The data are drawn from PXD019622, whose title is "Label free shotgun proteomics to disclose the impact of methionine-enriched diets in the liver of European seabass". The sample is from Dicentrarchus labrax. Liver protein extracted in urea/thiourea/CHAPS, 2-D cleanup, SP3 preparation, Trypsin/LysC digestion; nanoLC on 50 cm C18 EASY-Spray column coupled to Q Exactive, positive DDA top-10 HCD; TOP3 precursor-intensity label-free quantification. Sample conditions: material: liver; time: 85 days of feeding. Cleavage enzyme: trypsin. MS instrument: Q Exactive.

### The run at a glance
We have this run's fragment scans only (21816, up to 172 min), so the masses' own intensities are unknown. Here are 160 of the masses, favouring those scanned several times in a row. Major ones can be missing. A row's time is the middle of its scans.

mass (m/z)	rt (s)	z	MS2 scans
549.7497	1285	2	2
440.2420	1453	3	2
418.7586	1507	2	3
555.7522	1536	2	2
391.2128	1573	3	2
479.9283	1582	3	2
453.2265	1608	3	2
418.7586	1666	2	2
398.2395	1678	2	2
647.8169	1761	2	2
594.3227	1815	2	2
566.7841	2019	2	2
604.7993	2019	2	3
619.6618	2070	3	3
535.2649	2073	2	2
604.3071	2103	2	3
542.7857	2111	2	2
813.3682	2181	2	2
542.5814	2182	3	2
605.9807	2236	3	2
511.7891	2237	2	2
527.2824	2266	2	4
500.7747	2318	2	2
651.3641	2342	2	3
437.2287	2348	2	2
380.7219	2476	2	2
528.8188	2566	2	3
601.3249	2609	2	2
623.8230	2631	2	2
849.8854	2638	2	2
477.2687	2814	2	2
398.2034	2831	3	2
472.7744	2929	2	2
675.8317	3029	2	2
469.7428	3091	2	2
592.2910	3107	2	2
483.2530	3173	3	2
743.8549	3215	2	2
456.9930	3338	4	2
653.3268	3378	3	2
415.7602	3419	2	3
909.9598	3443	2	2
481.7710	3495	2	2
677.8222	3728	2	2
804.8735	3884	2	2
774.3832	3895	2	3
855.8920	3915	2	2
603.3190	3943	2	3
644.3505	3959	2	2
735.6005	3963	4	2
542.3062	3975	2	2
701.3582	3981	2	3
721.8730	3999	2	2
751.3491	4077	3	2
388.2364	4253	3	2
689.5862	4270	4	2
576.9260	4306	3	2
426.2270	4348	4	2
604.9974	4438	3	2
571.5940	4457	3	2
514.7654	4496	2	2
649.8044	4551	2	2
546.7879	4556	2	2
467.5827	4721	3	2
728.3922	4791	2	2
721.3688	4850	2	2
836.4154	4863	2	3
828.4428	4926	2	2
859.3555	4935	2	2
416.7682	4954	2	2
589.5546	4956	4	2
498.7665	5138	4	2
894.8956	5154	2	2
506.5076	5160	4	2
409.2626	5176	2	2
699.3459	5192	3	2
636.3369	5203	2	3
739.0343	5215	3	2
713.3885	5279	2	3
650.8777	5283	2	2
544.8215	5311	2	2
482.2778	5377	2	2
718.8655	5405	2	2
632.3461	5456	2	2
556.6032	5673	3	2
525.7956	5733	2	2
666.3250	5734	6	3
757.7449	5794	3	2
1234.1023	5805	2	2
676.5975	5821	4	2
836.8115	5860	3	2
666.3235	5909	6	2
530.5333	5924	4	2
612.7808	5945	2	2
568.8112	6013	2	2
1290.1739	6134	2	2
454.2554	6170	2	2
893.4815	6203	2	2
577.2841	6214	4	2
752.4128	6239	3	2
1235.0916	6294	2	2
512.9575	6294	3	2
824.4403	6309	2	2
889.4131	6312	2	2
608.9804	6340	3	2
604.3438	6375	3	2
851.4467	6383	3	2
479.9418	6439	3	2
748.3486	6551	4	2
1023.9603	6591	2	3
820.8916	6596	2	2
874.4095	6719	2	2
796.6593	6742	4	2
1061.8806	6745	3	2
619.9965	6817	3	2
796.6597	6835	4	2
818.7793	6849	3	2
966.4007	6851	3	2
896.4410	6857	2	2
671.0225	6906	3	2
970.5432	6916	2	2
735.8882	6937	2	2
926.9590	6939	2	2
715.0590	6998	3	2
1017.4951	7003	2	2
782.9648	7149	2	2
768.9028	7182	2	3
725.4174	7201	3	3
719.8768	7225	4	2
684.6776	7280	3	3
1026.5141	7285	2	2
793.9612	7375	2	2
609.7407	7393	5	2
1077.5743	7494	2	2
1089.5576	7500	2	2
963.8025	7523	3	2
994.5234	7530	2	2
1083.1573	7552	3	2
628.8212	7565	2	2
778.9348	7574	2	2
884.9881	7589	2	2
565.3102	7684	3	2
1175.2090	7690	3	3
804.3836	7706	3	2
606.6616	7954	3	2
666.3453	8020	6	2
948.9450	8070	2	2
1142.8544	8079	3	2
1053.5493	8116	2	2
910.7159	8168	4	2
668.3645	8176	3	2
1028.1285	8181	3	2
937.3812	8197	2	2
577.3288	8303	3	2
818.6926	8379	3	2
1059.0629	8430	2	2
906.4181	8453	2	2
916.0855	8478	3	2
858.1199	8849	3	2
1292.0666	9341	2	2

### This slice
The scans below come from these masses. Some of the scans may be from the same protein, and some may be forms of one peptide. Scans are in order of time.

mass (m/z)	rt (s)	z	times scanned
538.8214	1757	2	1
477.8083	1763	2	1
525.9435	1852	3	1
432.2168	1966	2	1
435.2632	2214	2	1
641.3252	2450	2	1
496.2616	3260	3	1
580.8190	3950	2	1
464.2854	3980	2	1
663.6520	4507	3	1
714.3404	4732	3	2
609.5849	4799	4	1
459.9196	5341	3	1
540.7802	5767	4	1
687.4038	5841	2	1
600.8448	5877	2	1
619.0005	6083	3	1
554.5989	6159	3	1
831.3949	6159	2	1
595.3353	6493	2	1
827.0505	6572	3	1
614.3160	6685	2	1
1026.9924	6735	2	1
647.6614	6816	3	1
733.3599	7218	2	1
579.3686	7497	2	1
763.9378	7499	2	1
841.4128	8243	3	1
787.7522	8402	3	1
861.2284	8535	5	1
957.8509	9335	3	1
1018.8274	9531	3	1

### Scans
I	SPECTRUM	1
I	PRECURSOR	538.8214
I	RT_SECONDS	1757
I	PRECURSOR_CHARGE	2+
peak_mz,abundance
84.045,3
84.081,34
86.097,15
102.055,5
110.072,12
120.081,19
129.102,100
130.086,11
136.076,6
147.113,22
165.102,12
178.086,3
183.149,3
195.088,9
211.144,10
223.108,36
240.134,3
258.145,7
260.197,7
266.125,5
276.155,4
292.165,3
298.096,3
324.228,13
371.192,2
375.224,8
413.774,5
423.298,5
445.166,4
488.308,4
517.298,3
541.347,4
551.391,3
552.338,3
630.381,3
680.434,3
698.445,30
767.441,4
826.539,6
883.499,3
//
Ion assignments: y1 +K 147.11; y2 +E 276.16; y3 +V 375.22; y4 +I 488.31; y6 +PL 698.45; y7 +K 826.54; y7^2 413.77; y1-H2O 129.10; y1-NH3 130.09; y2-H2O 258.15; y6-H2O 680.43; a2 223.11; internal-PLI 324.23; internal-PLIV 423.30; internal-PLIVE 552.34; Imm-E-H2O 84.05; Imm-K-NH3 84.08; Imm-L/I 86.10; Imm-E 102.06; Imm-Y 136.08
Top candidate: SYKPLIVEK (secure)
Probable second peptide in the scan: FC(+57.02)HIQELK, 2+, precursor 537.77. Ions: y2 260.20; b3 445.17; y4 517.30; y5 630.38; y6 767.44

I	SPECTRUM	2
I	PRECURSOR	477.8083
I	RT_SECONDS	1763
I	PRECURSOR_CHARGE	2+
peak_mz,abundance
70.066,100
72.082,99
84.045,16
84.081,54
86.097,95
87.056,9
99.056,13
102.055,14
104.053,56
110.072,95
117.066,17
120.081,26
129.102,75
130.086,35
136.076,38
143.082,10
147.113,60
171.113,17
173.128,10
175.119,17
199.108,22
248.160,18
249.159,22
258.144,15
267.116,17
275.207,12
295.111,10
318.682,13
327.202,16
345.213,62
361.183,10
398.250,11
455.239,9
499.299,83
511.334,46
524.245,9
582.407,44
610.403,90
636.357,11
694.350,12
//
Ion assignments: y1 +K 147.11; y2 +T 248.16; y3 +P 345.21; b4 398.25; b5 +I 511.33; b6 +V 610.40; y1-H2O 129.10; y1-NH3 130.09; y3-H2O 327.20; a6 582.41; internal-GL 171.11; internal-PT 199.11; Imm-P 70.07; Imm-V 72.08; Imm-K-NH3 84.08; Imm-L/I 86.10
Top candidate: RGLAIVPTK (secure)

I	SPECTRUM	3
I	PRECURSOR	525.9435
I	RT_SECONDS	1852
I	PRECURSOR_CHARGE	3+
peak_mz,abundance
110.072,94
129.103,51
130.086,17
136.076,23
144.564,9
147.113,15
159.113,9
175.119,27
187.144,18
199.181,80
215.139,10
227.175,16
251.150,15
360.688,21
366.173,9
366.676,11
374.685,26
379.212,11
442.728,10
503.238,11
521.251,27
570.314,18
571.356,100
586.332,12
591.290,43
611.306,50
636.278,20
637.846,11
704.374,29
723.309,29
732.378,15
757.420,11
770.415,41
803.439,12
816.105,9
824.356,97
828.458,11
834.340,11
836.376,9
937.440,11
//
Ion assignments: y1 +R 175.12; y5 571.36; y7 +AD 757.42; y7^2 379.21; y8 +A 828.46; b5 611.31; b6^2 +H 374.69; b9^2 +AAD 503.24; b6-NH3^2 366.17; Imm-H 110.07
Top candidate: RWGPNHAADPIVSR (favoured)

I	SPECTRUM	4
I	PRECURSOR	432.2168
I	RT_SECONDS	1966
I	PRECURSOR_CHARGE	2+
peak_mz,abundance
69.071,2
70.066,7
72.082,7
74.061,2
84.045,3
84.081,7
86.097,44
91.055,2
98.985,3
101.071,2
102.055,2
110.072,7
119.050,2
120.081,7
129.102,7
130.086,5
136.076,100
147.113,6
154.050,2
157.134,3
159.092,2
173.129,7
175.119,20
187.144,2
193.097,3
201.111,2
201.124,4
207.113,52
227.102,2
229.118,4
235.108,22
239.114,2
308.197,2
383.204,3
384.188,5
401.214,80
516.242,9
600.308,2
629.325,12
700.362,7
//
Ion assignments: y1 +R 175.12; y3 +PE 401.21; y4 +D 516.24; y5 +I 629.33; y6 +A 700.36; b2 +YA 235.11; y3-H2O 383.20; y3-NH3 384.19; a2 207.11; internal-ID-CO 201.12; internal-PE 227.10; internal-ID 229.12; Imm-P 70.07; Imm-E-H2O 84.05; Imm-L/I 86.10; Imm-E 102.06; Imm-Y 136.08
Top candidate: YAIDPER (secure)

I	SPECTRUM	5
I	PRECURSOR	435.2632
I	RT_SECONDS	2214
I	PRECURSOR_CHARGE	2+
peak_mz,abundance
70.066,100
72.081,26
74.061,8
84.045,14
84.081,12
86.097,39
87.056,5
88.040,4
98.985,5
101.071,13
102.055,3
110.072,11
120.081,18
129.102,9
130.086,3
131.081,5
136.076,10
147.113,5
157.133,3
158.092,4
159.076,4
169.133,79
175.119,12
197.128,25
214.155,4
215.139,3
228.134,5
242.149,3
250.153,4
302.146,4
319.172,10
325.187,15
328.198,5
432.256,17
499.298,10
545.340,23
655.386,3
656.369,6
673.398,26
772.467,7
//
Ion assignments: y1 +R 175.12; y3 +SG 319.17; y4 +I 432.26; y5 +L 545.34; y6 +Q 673.40; y7 +V 772.47; b2 +PV 197.13; b3 +Q 325.19; y1-NH3 158.09; y3-NH3 302.15; y6-H2O 655.39; y6-NH3 656.37; y6-H2O^2 328.20; a2 169.13; internal-QL-CO 214.16; internal-VQ 228.13; internal-QL 242.15; Imm-P 70.07; Imm-V 72.08; Imm-Q-NH3 84.05; Imm-L/I 86.10; Imm-Q 101.07
Top candidate: PVQLISGR (secure)

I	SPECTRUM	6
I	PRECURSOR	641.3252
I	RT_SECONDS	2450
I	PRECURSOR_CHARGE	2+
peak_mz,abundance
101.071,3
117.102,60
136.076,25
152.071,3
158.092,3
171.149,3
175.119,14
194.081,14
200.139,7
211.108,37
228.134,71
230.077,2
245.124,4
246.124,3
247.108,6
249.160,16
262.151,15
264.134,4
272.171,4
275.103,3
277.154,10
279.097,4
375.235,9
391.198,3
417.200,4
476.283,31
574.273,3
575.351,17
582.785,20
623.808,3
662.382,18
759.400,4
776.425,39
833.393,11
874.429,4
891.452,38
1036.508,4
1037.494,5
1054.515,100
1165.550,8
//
Ion assignments: y1 +R 175.12; y2 +S 262.15; y3 +I 375.24; y4 +T 476.28; y5 +V 575.35; y6 +S 662.38; y7 +N 776.43; y8 +D 891.45; y9 +Y 1054.52; b2 +VQ 228.13; b3 +Y 391.20; y1-NH3 158.09; y2-NH3 245.12; y7-NH3 759.40; y8-NH3 874.43; y9-H2O 1036.51; y9-NH3 1037.49; y10-NH3 1165.55; y10-H2O^2 582.79; b2-NH3 211.11; a2 200.14; internal-DN 230.08; internal-YD 279.10; Imm-Q 101.07; Imm-Y 136.08
Top candidate: VQYDNSVTISR (secure)

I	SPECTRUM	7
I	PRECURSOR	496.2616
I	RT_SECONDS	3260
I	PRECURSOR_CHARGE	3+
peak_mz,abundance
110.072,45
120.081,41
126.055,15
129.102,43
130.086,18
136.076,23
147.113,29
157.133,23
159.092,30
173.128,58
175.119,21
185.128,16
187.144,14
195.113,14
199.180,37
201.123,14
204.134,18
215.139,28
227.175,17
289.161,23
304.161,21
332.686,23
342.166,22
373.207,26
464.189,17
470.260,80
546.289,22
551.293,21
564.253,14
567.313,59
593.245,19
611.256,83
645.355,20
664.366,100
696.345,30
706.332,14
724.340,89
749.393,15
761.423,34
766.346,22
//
Ion assignments: y1 +K 147.11; y3 +PE 373.21; y4 +P 470.26; y5 +P 567.31; y6 +P 664.37; y6^2 332.69; b5 464.19; b6 +F 611.26; b7 +I 724.34; y1-H2O 129.10; y1-NH3 130.09; b6-H2O 593.25; b7-H2O 706.33; a7 696.35; internal-PP 195.11; Imm-H 110.07; Imm-F 120.08
Top candidate: HGPN(+0.98)GFIVPPPPEK (probable)

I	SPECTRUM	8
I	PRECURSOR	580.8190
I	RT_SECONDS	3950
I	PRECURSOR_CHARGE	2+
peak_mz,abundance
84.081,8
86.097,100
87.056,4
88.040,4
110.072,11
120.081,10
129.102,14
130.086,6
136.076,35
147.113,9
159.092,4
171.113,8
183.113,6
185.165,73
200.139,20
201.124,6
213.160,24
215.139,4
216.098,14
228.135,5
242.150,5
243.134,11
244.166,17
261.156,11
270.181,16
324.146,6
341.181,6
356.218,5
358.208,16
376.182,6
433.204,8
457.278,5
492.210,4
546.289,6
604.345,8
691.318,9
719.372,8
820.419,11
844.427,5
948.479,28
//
Ion assignments: y1 +K 147.11; y2 +P 244.17; y3 +N 358.21; y4 +V 457.28; y5 +F 604.35; y6 +D 719.37; y7 +T 820.42; y9 +GA 948.48; b2 +VL 213.16; b3 +G 270.18; y1-H2O 129.10; y1-NH3 130.09; y3-NH3 341.18; a2 185.17; internal-LG 171.11; internal-LGA 242.15; Imm-K-NH3 84.08; Imm-L/I 86.10; Imm-N 87.06; Imm-D 88.04; Imm-F 120.08
Top candidate: VLGATDFVNPK (secure)

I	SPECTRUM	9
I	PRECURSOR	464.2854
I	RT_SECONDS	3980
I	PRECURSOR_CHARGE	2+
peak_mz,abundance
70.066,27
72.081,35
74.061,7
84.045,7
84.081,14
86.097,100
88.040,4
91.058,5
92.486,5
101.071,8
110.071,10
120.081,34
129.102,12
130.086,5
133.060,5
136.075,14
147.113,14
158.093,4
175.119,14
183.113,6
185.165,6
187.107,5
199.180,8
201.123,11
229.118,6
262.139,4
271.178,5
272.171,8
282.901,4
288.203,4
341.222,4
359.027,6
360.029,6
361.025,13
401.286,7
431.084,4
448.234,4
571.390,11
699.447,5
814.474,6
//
Ion assignments: y1 +R 175.12; y2 +L 288.20; y3 +L 401.29; y5 +GI 571.39; y6 +Q 699.45; y7 +D 814.47; b2 +LD 229.12; y1-NH3 158.09; y2-NH3 271.18; a2 201.12; Imm-Q-NH3 84.05; Imm-L/I 86.10; Imm-D 88.04; Imm-Q 101.07
Top candidate: LDQGILLR (secure)

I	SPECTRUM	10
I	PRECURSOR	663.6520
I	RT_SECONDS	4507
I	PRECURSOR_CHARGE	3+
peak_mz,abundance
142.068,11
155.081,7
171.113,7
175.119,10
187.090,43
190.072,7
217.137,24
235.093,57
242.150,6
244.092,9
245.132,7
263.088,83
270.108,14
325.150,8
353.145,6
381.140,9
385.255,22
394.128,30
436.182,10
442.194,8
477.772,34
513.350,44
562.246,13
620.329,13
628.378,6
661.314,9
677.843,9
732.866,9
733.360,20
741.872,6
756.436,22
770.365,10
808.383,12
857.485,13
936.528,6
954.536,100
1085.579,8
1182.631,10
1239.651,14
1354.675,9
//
Ion assignments: y1 +R 175.12; y3 +PL 385.26; y4 +K 513.35; y5 +D 628.38; y7 +GA 756.44; y8 +T 857.49; y9 +P 954.54; y9^2 477.77; y10 +M 1085.58; y11 +P 1182.63; y12 +G 1239.65; y12^2 620.33; y13 +D 1354.68; y13^2 677.84; y14^2 +Q 741.87; b2 +MM 263.09; b3 +M 394.13; y9-H2O 936.53; y14-H2O^2 732.87; y14-NH3^2 733.36; a2 235.09; internal-GP 155.08; internal-MI-CO 217.14; internal-IQ 242.15; internal-QD 244.09; internal-MI 245.13; internal-DGP 270.11; internal-PTGAD 442.19
Top candidate: MMMIQDGPMPTGADKPLR (secure)

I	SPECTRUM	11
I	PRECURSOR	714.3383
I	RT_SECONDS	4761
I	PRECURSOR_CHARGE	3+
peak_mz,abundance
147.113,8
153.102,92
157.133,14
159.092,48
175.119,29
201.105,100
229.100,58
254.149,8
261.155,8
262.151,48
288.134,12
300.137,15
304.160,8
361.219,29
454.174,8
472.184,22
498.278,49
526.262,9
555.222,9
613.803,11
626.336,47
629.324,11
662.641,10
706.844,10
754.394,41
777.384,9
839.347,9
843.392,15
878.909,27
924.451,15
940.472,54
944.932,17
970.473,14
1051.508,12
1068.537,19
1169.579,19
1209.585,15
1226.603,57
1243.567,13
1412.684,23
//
Ion assignments: none
Top candidate: unidentified

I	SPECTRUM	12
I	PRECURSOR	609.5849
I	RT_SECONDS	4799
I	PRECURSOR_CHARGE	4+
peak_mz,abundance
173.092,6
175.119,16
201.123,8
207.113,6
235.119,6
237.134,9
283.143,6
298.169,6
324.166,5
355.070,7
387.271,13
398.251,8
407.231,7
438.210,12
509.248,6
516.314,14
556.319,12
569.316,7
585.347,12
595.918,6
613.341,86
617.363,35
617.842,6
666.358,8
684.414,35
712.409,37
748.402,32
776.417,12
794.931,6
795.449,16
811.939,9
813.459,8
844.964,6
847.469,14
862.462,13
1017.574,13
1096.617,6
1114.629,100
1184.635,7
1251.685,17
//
Ion assignments: y1 +R 175.12; y3 +VL 387.27; y4 +E 516.31; y5 +T 617.36; y6 +M 748.40; y7 +V 847.47; y9 +GI 1017.57; y10 +P 1114.63; y11 +H 1251.69; y14^2 +NSV 776.42; y15^2 +A 811.94; y16^2 +T 862.46; b3 +RLQ 398.25; b5 +GT 556.32; b6 +G 613.34; b7 +V 712.41; b8 +T 813.46; b8^2 407.23; b12 1184.64; b16^2 794.93; y10-H2O 1096.62; b6-H2O^2 298.17; b8-H2O 795.45; a6 585.35; a7 684.41; internal-TA 173.09; internal-VT 201.12; internal-HP 235.12; internal-VH 237.13; internal-SVH 324.17; internal-NSVH 438.21
Top candidate: RLQGTGVTANSVHPGIVMTEVLR (secure)

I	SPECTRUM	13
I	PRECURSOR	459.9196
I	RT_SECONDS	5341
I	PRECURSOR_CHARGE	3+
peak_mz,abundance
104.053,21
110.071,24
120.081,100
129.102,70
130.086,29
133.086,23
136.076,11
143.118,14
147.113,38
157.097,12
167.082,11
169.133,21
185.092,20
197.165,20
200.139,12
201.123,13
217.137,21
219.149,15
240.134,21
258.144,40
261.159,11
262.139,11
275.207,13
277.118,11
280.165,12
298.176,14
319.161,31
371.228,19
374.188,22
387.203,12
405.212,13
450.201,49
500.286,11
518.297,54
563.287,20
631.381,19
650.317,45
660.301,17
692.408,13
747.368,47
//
Ion assignments: y1 +K 147.11; y2 +D 262.14; y3 +G 319.16; y4 +M 450.20; y5 +I 563.29; y6 +S 650.32; y7 +P 747.37; y7^2 374.19; b2 +KE 258.14; b3 +F 405.21; b4 +L 518.30; b5 +I 631.38; y1-H2O 129.10; y1-NH3 130.09; b2-H2O 240.13; b3-H2O 387.20; b4-H2O 500.29; internal-PS-CO 157.10; internal-PS-H2O 167.08; internal-PS 185.09; internal-SI 201.12; internal-FL 261.16; internal-EF 277.12; internal-IPS-H2O 280.17; internal-IPS 298.18; Imm-M 104.05; Imm-F 120.08
Top candidate: KEFLIPSIMGDK (secure)

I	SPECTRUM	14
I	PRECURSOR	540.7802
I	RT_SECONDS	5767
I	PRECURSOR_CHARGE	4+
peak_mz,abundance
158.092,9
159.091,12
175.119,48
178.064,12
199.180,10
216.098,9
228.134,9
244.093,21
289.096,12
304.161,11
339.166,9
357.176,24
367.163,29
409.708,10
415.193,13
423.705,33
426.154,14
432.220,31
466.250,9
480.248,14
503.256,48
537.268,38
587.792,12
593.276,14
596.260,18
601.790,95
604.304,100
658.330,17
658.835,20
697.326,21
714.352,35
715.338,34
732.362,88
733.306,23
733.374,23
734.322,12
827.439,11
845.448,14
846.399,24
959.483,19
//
Ion assignments: y1 +R 175.12; y2 +E 304.16; y3 +Q 432.22; y4 +A 503.26; y5 +T 604.30; y6 +Q 732.36; y7 +I 845.45; b2 +C(+57.02)Q 289.10; b3 +H 426.15; b5 +AV 596.26; b6^2 +H 367.16; b7 +L 846.40; b7^2 423.71; b8 +I 959.48; b8^2 480.25; b9^2 +N 537.27; b10^2 +E 601.79; b11^2 +L 658.33; y1-NH3 158.09; y3-NH3 415.19; y6-H2O 714.35; y6-NH3 715.34; y7-H2O 827.44; b10-NH3^2 593.28; internal-NE-CO 216.10; internal-IN 228.13; internal-NE 244.09; internal-INE-H2O 339.17; internal-INE 357.18; b11^2 iso1 658.84
Top candidate: C(+57.02)QHAVHLINELIQTAQER (secure)

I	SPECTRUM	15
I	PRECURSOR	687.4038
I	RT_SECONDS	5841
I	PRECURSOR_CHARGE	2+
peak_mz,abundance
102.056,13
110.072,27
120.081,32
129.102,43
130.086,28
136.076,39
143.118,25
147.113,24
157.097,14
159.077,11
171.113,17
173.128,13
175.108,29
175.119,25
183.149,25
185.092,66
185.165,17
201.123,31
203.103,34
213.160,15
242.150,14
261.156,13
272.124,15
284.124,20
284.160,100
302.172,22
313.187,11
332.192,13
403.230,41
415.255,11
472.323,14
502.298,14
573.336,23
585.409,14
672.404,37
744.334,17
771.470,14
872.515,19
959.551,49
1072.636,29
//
Ion assignments: y1 +K 147.11; y2 +N 261.16; y3 +A 332.19; y4 +A 403.23; y5 +V 502.30; y6 +A 573.34; y7 +V 672.40; y8 +V 771.47; y10 +ST 959.55; y11 +L 1072.64; b2 +TT 203.10; b3 +V 302.17; b4 +L 415.26; b9 872.52; y1-H2O 129.10; y1-NH3 130.09; b2-H2O 185.09; b3-H2O 284.16; a2 175.11; internal-VA-CO 143.12; internal-VA 171.11; internal-TV-CO 173.13; internal-VL-CO 185.17; internal-TV 201.12; internal-VL 213.16; internal-AVA 242.15; internal-AVAA 313.19
Top candidate: TTVLSTVVAVAANK (secure)

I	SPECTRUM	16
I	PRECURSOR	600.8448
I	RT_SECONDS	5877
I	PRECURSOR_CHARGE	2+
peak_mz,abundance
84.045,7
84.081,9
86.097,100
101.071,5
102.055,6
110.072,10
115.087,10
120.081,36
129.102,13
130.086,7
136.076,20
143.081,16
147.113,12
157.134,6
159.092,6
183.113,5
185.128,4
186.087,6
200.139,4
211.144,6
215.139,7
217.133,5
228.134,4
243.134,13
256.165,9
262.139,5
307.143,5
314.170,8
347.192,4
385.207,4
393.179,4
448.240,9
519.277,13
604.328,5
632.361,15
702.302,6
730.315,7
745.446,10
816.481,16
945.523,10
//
Ion assignments: y1 +K 147.11; y3 +AE 347.19; y4 +T 448.24; y5 +A 519.28; y6 +L 632.36; y7 +I 745.45; y8 +A 816.48; y9 +E 945.52; b2 +AA 143.08; b3 +L 256.17; b4 +E 385.21; y1-H2O 129.10; y1-NH3 130.09; a2 115.09; internal-AL-CO 157.13; internal-AL 185.13; internal-LE-CO 215.14; internal-LE 243.13; internal-ALE 314.17; Imm-E-H2O 84.05; Imm-K-NH3 84.08; Imm-L/I 86.10; Imm-E 102.06
Top candidate: AALEAILATAEK (secure)

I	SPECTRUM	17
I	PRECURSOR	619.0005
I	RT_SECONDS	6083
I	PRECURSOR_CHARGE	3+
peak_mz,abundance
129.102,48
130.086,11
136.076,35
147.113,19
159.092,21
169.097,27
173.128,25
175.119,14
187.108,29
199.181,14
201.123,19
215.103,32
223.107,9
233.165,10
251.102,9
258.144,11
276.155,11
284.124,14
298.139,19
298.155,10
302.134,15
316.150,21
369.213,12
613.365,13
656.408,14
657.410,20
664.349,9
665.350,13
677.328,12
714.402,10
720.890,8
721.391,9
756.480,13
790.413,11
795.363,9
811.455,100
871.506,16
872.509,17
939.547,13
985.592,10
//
Ion assignments: y1 +K 147.11; y2 +E 276.16; y6 714.40; y7 +P 811.46; y8 +K 939.55; y11^2 +SDW 664.35; y12^2 +I 720.89; b2 +VD 215.10; b3 +S 302.13; y1-H2O 129.10; y1-NH3 130.09; y2-H2O 258.14; b3-H2O 284.12; a2 187.11; internal-SI-CO 173.13; internal-SI 201.12; internal-DSI-H2O 298.14; internal-DSI 316.15; internal-PPEVIE 665.35; Imm-W 159.09; y12^2 iso1 721.39
Top candidate: VDSIISDWKPPEVIEK (secure)

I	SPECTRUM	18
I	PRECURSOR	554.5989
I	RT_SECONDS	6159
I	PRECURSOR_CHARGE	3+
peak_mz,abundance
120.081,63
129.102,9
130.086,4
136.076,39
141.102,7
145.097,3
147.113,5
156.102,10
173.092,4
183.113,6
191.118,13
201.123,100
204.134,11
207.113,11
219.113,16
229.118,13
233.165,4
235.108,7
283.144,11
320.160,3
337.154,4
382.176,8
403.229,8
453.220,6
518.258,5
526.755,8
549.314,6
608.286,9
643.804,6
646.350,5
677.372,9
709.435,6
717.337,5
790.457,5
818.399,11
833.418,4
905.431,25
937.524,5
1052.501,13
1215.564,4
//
Ion assignments: y1 +K 147.11; y2 +G 204.13; y4 +AQ 403.23; y5 +D 518.26; y6 +K 646.35; y8 +GD 818.40; y9 +S 905.43; y9^2 453.22; y10 +F 1052.50; y10^2 526.76; y11 +Y 1215.56; y11^2 608.29; y12^2 +A 643.80; y13^2 +F 717.34; b2 +DI 229.12; y1-H2O 129.10; y1-NH3 130.09; a2 201.12; internal-FA-CO 191.12; internal-AY-CO 207.11; internal-FA 219.11; internal-AY 235.11; internal-FAY 382.18; Imm-F 120.08; Imm-Y 136.08
Top candidate: DIFAYFSGDKDAQGK (secure)

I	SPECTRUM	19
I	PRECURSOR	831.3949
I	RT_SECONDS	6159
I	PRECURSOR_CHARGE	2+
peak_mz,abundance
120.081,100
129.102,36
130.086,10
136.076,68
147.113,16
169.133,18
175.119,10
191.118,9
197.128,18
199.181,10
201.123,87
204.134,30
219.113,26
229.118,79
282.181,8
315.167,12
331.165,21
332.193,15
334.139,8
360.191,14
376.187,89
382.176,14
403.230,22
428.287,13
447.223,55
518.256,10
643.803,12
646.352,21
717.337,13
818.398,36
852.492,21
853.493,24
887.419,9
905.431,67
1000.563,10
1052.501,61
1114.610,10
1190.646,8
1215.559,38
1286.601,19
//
Same neutral mass as scan 18, in a different charge state and at about the same time. Recurring here: scan 18's y5, y6, y8, y9, y10, y11, y12^2 and y13^2.
Ion assignments: y1 +K 147.11; y2 +G 204.13; y3 +Q 332.19; y4 +A 403.23; y5 +D 518.26; y6 +K 646.35; y8 +GD 818.40; y9 +S 905.43; y10 +F 1052.50; y11 +Y 1215.56; y12 +A 1286.60; y12^2 643.80; y13^2 +F 717.34; b2 +DI 229.12; b3 +F 376.19; b4 +A 447.22; y1-H2O 129.10; y1-NH3 130.09; y3-NH3 315.17; y9-H2O 887.42; a2 201.12; internal-FA-CO 191.12; internal-FA 219.11; internal-FAY 382.18; Imm-F 120.08; Imm-Y 136.08
Top candidate: DIFAYFSGDKDAQGK (secure)

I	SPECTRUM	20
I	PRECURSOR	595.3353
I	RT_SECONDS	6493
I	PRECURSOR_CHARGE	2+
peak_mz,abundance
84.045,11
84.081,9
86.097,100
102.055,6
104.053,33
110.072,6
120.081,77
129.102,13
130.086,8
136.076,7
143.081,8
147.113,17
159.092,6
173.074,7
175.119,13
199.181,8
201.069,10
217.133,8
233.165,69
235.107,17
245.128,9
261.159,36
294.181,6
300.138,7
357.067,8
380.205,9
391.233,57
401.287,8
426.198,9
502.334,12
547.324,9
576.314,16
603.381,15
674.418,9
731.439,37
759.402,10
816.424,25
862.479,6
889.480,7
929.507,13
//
Ion assignments: y1 +K 147.11; y2 +F 294.18; y3 +P 391.23; y5 +GV 547.32; y7 +PD 759.40; y7^2 380.21; y8 +G 816.42; y9 +I 929.51; b2 +FL 261.16; y1-H2O 129.10; y1-NH3 130.09; a2 233.17; internal-PF-CO 217.13; internal-PF 245.13; Imm-K-NH3 84.08; Imm-L/I 86.10; Imm-F 120.08
Top candidate: FLIGPDGVPFK (secure)

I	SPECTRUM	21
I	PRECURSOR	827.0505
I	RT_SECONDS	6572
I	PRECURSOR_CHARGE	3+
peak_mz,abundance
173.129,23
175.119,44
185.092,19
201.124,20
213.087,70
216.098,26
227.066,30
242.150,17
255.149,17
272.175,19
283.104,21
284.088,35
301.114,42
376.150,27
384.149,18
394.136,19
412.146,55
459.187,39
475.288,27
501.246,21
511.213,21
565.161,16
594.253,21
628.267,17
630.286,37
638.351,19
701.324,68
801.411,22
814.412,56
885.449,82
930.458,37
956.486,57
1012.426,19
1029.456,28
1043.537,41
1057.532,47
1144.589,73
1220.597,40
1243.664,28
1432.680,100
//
Ion assignments: y1 +R 175.12; y3 +YY 501.25; y4 +E 630.29; y5 +A 701.32; y6 +L 814.41; y7 +A 885.45; y8 +A 956.49; y9 +T 1057.53; y10 +Y 1220.60; y12 +PD 1432.68; b2 +QS 216.10; b6-H2O 628.27; b10-H2O 1029.46; internal-PD-CO 185.09; internal-PD 213.09; internal-PDY 376.15
Top candidate: QSQSSQQSSVPDYTAALAEYYR (secure)

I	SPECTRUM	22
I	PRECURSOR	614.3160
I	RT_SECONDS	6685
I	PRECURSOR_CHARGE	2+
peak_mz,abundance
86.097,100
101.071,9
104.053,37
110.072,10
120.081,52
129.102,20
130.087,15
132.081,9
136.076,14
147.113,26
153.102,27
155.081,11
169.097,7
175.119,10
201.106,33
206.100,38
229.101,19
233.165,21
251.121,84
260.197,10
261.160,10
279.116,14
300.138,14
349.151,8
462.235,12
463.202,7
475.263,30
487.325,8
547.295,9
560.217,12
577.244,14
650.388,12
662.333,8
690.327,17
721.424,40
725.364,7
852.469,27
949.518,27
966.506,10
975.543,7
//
Ion assignments: y1 +K 147.11; y2 +I 260.20; y4 +NL 487.33; y5 +Y 650.39; y6 +A 721.42; y7 +M 852.47; y8 +P 949.52; y8^2 475.26; b2 +MF 279.12; y1-H2O 129.10; y1-NH3 130.09; a2 251.12; internal-PM-CO 201.11; internal-PM 229.10; internal-PMA 300.14; internal-AYN 349.15; internal-AYNL 462.24; internal-PMAY 463.20; internal-PMAYN 577.24; internal-PMAYNL 690.33; Imm-L/I 86.10; Imm-M 104.05; Imm-F 120.08; Imm-Y 136.08
Top candidate: MFPMAYNLIK (secure)

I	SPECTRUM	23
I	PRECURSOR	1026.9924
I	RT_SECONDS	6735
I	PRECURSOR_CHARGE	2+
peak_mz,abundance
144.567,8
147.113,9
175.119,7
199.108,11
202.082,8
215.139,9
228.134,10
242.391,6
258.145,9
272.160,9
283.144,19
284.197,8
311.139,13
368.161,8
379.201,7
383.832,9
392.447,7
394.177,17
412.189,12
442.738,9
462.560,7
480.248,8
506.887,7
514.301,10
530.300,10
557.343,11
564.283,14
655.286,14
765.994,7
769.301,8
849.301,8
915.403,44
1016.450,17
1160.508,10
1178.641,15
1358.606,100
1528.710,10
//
Ion assignments: y1 +K 147.11; y5 655.29; y7 +PY 915.40; y8 +T 1016.45; y10 +GS 1160.51; y12 +PT 1358.61; y14 +GL 1528.71; b2 +YF 311.14; b3 +T 412.19; y2-NH3 258.15; b3-H2O 394.18; b5-H2O 564.28; a2 283.14; internal-PT 199.11; internal-TL 215.14; internal-TLG 272.16; internal-LGL 284.20; internal-PYGC(+57.02)YQ 769.30
Top candidate: YFTLGLPTGSTPYGC(+57.02)YQK (secure)

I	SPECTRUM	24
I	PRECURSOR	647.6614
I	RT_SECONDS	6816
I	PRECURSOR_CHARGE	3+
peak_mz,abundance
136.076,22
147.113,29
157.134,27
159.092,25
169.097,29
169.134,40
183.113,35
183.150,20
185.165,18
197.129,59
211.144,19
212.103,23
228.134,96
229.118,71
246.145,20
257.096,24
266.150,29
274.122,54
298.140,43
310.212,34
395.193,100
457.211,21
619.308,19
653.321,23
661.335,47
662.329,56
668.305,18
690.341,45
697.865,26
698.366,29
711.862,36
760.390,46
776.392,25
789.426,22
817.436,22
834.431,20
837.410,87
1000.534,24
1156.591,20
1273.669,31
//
Ion assignments: y2 +QV 246.15; y11 1273.67; y15^2 834.43; b2 +LC(+57.02) 274.12; b6 668.31; b12^2 662.33; y2-H2O 228.13; y2-NH3 229.12; y8-H2O 1000.53; b12-H2O^2 653.32; internal-PPA 266.15; internal-PAE 298.14; internal-PPAE 395.19; Imm-W 159.09
Top candidate: LC(+57.02)PPAEPGTFRPWSVQV (probable)

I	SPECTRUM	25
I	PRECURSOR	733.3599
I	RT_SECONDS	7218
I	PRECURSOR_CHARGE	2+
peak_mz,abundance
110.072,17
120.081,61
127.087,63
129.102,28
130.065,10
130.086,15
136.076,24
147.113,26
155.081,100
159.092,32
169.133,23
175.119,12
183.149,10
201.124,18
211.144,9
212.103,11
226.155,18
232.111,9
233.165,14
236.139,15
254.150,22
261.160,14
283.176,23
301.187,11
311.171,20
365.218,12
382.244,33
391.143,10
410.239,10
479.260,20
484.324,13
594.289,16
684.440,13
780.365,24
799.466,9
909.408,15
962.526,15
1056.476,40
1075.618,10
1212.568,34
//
Ion assignments: none
Top candidate: no reliable match

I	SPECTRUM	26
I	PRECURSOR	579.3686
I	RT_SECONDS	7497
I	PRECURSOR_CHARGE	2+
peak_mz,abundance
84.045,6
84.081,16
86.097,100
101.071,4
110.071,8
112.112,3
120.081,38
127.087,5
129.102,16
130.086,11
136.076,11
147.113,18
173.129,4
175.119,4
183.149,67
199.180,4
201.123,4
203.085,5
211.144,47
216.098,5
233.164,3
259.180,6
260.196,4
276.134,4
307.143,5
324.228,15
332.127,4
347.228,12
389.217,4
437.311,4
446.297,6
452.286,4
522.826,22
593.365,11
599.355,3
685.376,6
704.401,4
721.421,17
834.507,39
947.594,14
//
Ion assignments: y1 +K 147.11; y2 +I 260.20; y3 +S 347.23; y4 +V 446.30; y5 +F 593.37; y6 +Q 721.42; y7 +L 834.51; y8 +I 947.59; y9^2 +P 522.83; b2 +LP 211.14; b3 +I 324.23; b4 +L 437.31; y1-H2O 129.10; y1-NH3 130.09; y6-NH3 704.40; a2 183.15; internal-SI-CO 173.13; internal-SI 201.12; internal-QF 276.13; internal-LQF 389.22; internal-PILQ 452.29; internal-PILQF 599.36; Imm-Q-NH3 84.05; Imm-K-NH3 84.08; Imm-L/I 86.10; Imm-Q 101.07; Imm-F 120.08
Top candidate: LPILQFVSIK (secure)

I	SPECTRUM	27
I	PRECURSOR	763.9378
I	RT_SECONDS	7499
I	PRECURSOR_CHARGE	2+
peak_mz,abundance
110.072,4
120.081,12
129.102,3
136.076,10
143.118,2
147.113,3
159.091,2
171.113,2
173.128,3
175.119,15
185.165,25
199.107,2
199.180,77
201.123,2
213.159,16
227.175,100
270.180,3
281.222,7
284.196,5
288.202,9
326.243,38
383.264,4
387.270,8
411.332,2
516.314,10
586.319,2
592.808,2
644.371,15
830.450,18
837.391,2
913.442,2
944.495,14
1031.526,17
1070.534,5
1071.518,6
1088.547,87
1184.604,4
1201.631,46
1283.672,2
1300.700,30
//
Ion assignments: y1 +R 175.12; y2 +L 288.20; y3 +V 387.27; y4 +E 516.31; y5 +Q 644.37; y6 +W 830.45; y7 +N 944.50; y8 +S 1031.53; y9 +G 1088.55; y10 +L 1201.63; y11 +V 1300.70; b2 +II 227.18; b3 +V 326.24; y9-H2O 1070.53; y9-NH3 1071.52; y10-NH3 1184.60; y10-NH3^2 592.81; y11-NH3 1283.67; a2 199.18; internal-LG-CO 143.12; internal-LG 171.11; internal-IV-CO 185.17; internal-IV 213.16; internal-VLG 270.18; internal-IVLG 383.26; Imm-W 159.09
Top candidate: IIVLGSNWQEVLR (secure)

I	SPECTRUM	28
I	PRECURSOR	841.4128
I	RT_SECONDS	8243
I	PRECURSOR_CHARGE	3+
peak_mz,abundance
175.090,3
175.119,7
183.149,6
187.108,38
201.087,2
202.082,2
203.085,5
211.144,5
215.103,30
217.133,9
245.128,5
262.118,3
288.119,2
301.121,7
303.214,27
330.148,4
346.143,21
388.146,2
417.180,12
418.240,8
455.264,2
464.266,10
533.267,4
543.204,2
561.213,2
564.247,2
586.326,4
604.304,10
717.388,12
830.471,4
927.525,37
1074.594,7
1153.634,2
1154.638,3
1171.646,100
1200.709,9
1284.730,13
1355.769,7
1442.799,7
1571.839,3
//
Ion assignments: y1 +R 175.12; y2 +K 303.21; y3 +D 418.24; y4 +D 533.27; y5 +A 604.30; y6 +I 717.39; y7 +I 830.47; y8 +P 927.53; y8^2 464.27; y9 +F 1074.59; y10 +P 1171.65; y10^2 586.33; y11 +L 1284.73; y12 +A 1355.77; y13 +S 1442.80; y14 +E 1571.84; b2 +DV 215.10; b3 +M 346.14; b4 +A 417.18; b5 +F 564.25; y8-H2O^2 455.26; y10-H2O 1153.63; a2 187.11; internal-MA-CO 175.09; internal-LP-CO 183.15; internal-AE 201.09; internal-NS 202.08; internal-MA 203.09; internal-LP 211.14; internal-PF-CO 217.13; internal-PF 245.13; internal-FN 262.12; internal-AES 288.12; internal-NSDA 388.15; y10-H2O iso1 1154.64
Top candidate: DVMAFNSDAESALPFPIIADDKR (secure)

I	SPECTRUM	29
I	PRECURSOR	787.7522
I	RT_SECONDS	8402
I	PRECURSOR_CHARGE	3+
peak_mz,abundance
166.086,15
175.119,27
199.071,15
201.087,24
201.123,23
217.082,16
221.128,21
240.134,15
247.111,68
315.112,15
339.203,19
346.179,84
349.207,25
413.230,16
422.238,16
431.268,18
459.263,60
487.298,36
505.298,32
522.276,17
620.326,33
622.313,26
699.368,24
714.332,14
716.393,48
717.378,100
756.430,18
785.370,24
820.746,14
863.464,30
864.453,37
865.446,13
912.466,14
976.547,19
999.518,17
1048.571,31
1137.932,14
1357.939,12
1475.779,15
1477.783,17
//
Ion assignments: y3 +TTK 349.21; y5 +GV 505.30; y7 +PN 716.39; y8 +F 863.46; y9 +L 976.55; b2 +VM(+15.99) 247.11; b3 +V 346.18; b4 +I 459.26; b7 +PSL 756.43; y7-NH3 699.37; a4 431.27
Top candidate: VM(+15.99)VIPSLSEAEAAALFPNGVTTK (probable)

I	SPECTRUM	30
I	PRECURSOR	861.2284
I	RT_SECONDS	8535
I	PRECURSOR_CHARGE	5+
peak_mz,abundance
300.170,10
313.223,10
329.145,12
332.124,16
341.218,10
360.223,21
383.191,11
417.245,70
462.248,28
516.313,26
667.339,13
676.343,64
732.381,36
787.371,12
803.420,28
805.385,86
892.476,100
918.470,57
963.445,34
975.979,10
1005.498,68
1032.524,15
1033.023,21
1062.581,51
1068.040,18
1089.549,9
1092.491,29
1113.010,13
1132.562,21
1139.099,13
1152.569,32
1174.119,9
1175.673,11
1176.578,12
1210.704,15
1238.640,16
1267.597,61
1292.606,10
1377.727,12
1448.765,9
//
Ion assignments: y3 +NVK 360.22; y4 +G 417.25; y5 +V 516.31; y6 +C(+57.02) 676.34; y7 +E 805.39; y8 +L 918.47; y9 +S 1005.50; y10 +F 1152.57; y11 +D 1267.60; b4 341.22; b19^2 1032.52; b22^2 +VLA 1174.12; b23^2 +E 1238.64; y7-H2O 787.37; a4 313.22; internal-GGVD 329.15; b19^2 iso1 1033.02
Top candidate: VLGATDFVNPKDHDKPISEVLAEMTNGGVDFSLEC(+57.02)VGNVK (probable)

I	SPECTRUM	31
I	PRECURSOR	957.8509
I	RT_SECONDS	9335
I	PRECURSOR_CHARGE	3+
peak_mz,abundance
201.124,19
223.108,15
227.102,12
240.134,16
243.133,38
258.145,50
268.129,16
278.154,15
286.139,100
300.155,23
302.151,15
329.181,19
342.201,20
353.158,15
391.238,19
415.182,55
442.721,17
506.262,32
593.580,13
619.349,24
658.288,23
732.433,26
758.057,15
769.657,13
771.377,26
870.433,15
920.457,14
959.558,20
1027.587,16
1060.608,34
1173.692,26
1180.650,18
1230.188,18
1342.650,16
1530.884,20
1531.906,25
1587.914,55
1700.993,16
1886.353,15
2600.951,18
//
Ion assignments: y2 +MK 278.15; y3 +L 391.24; y4 +D 506.26; y5 +L 619.35; y6 +L 732.43; y8 +NL 959.56; y9 +T 1060.61; y10 +L 1173.69; y13 +PFL 1530.88; y14 +G 1587.91; y15 +L 1700.99; b3 +DGL 286.14; b4 +E 415.18; b3-H2O 268.13; a3 258.15; internal-LE 243.13; internal-GLE 300.16; internal-GPF 302.15; internal-LTN 329.18; internal-LEV 342.20; internal-TNH 353.16
Top candidate: DGLEVSFATNHLGPFLLTNLLLDLMK (secure)

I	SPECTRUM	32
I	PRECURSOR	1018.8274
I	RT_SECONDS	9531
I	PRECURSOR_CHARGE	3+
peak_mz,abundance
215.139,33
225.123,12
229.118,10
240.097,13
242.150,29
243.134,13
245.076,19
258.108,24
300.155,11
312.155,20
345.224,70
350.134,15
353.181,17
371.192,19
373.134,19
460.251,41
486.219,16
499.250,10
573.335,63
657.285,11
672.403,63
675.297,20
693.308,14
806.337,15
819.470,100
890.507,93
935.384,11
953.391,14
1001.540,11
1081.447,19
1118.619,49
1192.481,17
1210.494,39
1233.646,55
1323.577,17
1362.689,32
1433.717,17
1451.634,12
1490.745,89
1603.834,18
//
Ion assignments: y3 +AVR 345.22; y4 +D 460.25; y5 +I 573.34; y6 +V 672.40; y7 +F 819.47; y8 +A 890.51; y10 +VE 1118.62; y11 +D 1233.65; y12 +E 1362.69; y13 +A 1433.72; y14 +G 1490.75; y15 +I 1603.83; b2 +EI 243.13; b6 693.31; b8 +ME 953.39; b9 +Q 1081.45; b10 +E 1210.49; b11 +L 1323.58; b12 +Q 1451.63; y9-H2O 1001.54; b2-H2O 225.12; b3-H2O 312.16; b6-H2O 675.30; b7-H2O 806.34; b8-H2O 935.38; b10-H2O 1192.48; a2 215.14; internal-VE 229.12; internal-EQ-H2O 240.10; internal-LQ 242.15; internal-ED 245.08; internal-EQ 258.11; internal-VEA 300.16; internal-SFD 350.13; internal-QEL-H2O 353.18; internal-QEL 371.19; internal-GAED 373.13; internal-QELQ 499.25
Top candidate: EISFDTMEQELQIGAEDVEAFVIDAVR (secure)

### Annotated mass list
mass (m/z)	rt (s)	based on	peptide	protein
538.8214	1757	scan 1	SYKPLIVEK	Tumor necrosis factor ligand superfamily member 10 (A0A8C4H9Z6)
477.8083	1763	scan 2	RGLAIVPTK	Xanthine dehydrogenase/oxidase (A0A8C4EW54)
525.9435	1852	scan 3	RWGPNHAADPIVSR (uncertain)	nudt9, if the peptide is right
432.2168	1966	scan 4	YAIDPER	Tumor necrosis factor ligand superfamily member 10 (A0A8C4H9Z6)
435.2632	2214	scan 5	PVQLISGR	Enoyl reductase (ER) domain-containing protein (A0A8P4K828)
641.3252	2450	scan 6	VQYDNSVTISR	sec14l7
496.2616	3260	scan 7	HGPN(+0.98)GFIVPPPPEK	snx1a
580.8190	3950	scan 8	VLGATDFVNPK	Enoyl reductase (ER) domain-containing protein (A0A8P4K828)
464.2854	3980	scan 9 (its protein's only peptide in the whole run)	LDQGILLR	hk2 (rests on one peptide)
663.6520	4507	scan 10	MMMIQDGPMPTGADKPLR	K Homology domain-containing protein (A0A8P4K8F4)
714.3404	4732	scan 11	unknown	-
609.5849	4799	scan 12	RLQGTGVTANSVHPGIVMTEVLR	Zgc:64106 (A0A8P4GEM3)
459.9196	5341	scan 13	KEFLIPSIMGDK	Zgc:85777 (A0A8P4FYT5)
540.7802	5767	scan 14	C(+57.02)QHAVHLINELIQTAQER	K Homology domain-containing protein (A0A8P4K8F4)
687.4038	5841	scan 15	TTVLSTVVAVAANK	Xanthine dehydrogenase/oxidase (A0A8C4EW54)
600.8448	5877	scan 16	AALEAILATAEK	hip1
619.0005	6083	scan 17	VDSIISDWKPPEVIEK	sec14l7
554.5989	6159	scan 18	DIFAYFSGDKDAQGK	txndc17
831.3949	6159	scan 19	DIFAYFSGDKDAQGK	txndc17
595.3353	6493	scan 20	FLIGPDGVPFK	Glutathione peroxidase (A0A8P4G275)
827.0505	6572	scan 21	QSQSSQQSSVPDYTAALAEYYR	K Homology domain-containing protein (A0A8P4K8F4)
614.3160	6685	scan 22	MFPMAYNLIK	sec14l7
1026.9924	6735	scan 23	YFTLGLPTGSTPYGC(+57.02)YQK	a variant or close relative of gnpda1
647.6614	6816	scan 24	LC(+57.02)PPAEPGTFRPWSVQV	Xanthine dehydrogenase/oxidase (A0A8C4EW54)
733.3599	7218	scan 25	unknown	-
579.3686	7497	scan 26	LPILQFVSIK	nudt9
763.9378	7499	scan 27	IIVLGSNWQEVLR	sec14l7
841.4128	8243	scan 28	DVMAFNSDAESALPFPIIADDKR	prdx6
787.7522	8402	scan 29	VM(+15.99)VIPSLSEAEAAALFPNGVTTK	prdx6
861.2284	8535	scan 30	VLGATDFVNPKDHDKPISEVLAEMTNGGVDFSLEC(+57.02)VGNVK	Enoyl reductase (ER) domain-containing protein (A0A8P4K828)
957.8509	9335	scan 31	DGLEVSFATNHLGPFLLTNLLLDLMK	Zgc:64106 (A0A8P4GEM3)
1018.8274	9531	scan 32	EISFDTMEQELQIGAEDVEAFVIDAVR	EIF3M

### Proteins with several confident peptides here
- Scans 1 and 4: 2 peptides of Tumor necrosis factor ligand superfamily member 10 (A0A8C4H9Z6). These scans cover residues 183-189 and 305-313 of its 738 residues.
- Scans 2, 15 and 24: 3 peptides of Xanthine dehydrogenase/oxidase (A0A8C4EW54). These scans cover residues 789-802, 980-988 and 1297-1313 of its 1313 residues.
- Scans 5, 8 and 30: 3 peptides of Enoyl reductase (ER) domain-containing protein (LOC127357745, A0A8P4K828). These scans cover residues 236-275 and 306-313 of its 378 residues.
- Scans 6, 17, 22 and 27: 4 peptides of SEC14-like protein 2 (sec14l7, A0A8C4DZT9). These scans cover residues 68-83, 198-207, 218-230 and 277-287 of its 399 residues.
- Scans 10, 14 and 21: 3 peptides of K Homology domain-containing protein (LOC127365047, A0A8P4K8F4). These scans cover residues 200-217, 318-335 and 532-553 of its 567 residues.
- Scans 12 and 31: 2 peptides of Zgc:64106 (zgc:64106, A0A8P4GEM3). These scans cover residues 162-187 and 242-264 of its 342 residues.
- Scans 28 and 29: 2 peptides of Peroxiredoxin-6 (prdx6, A0A8P4KPD6). These scans cover residues 84-106 and 185-207 of its 221 residues.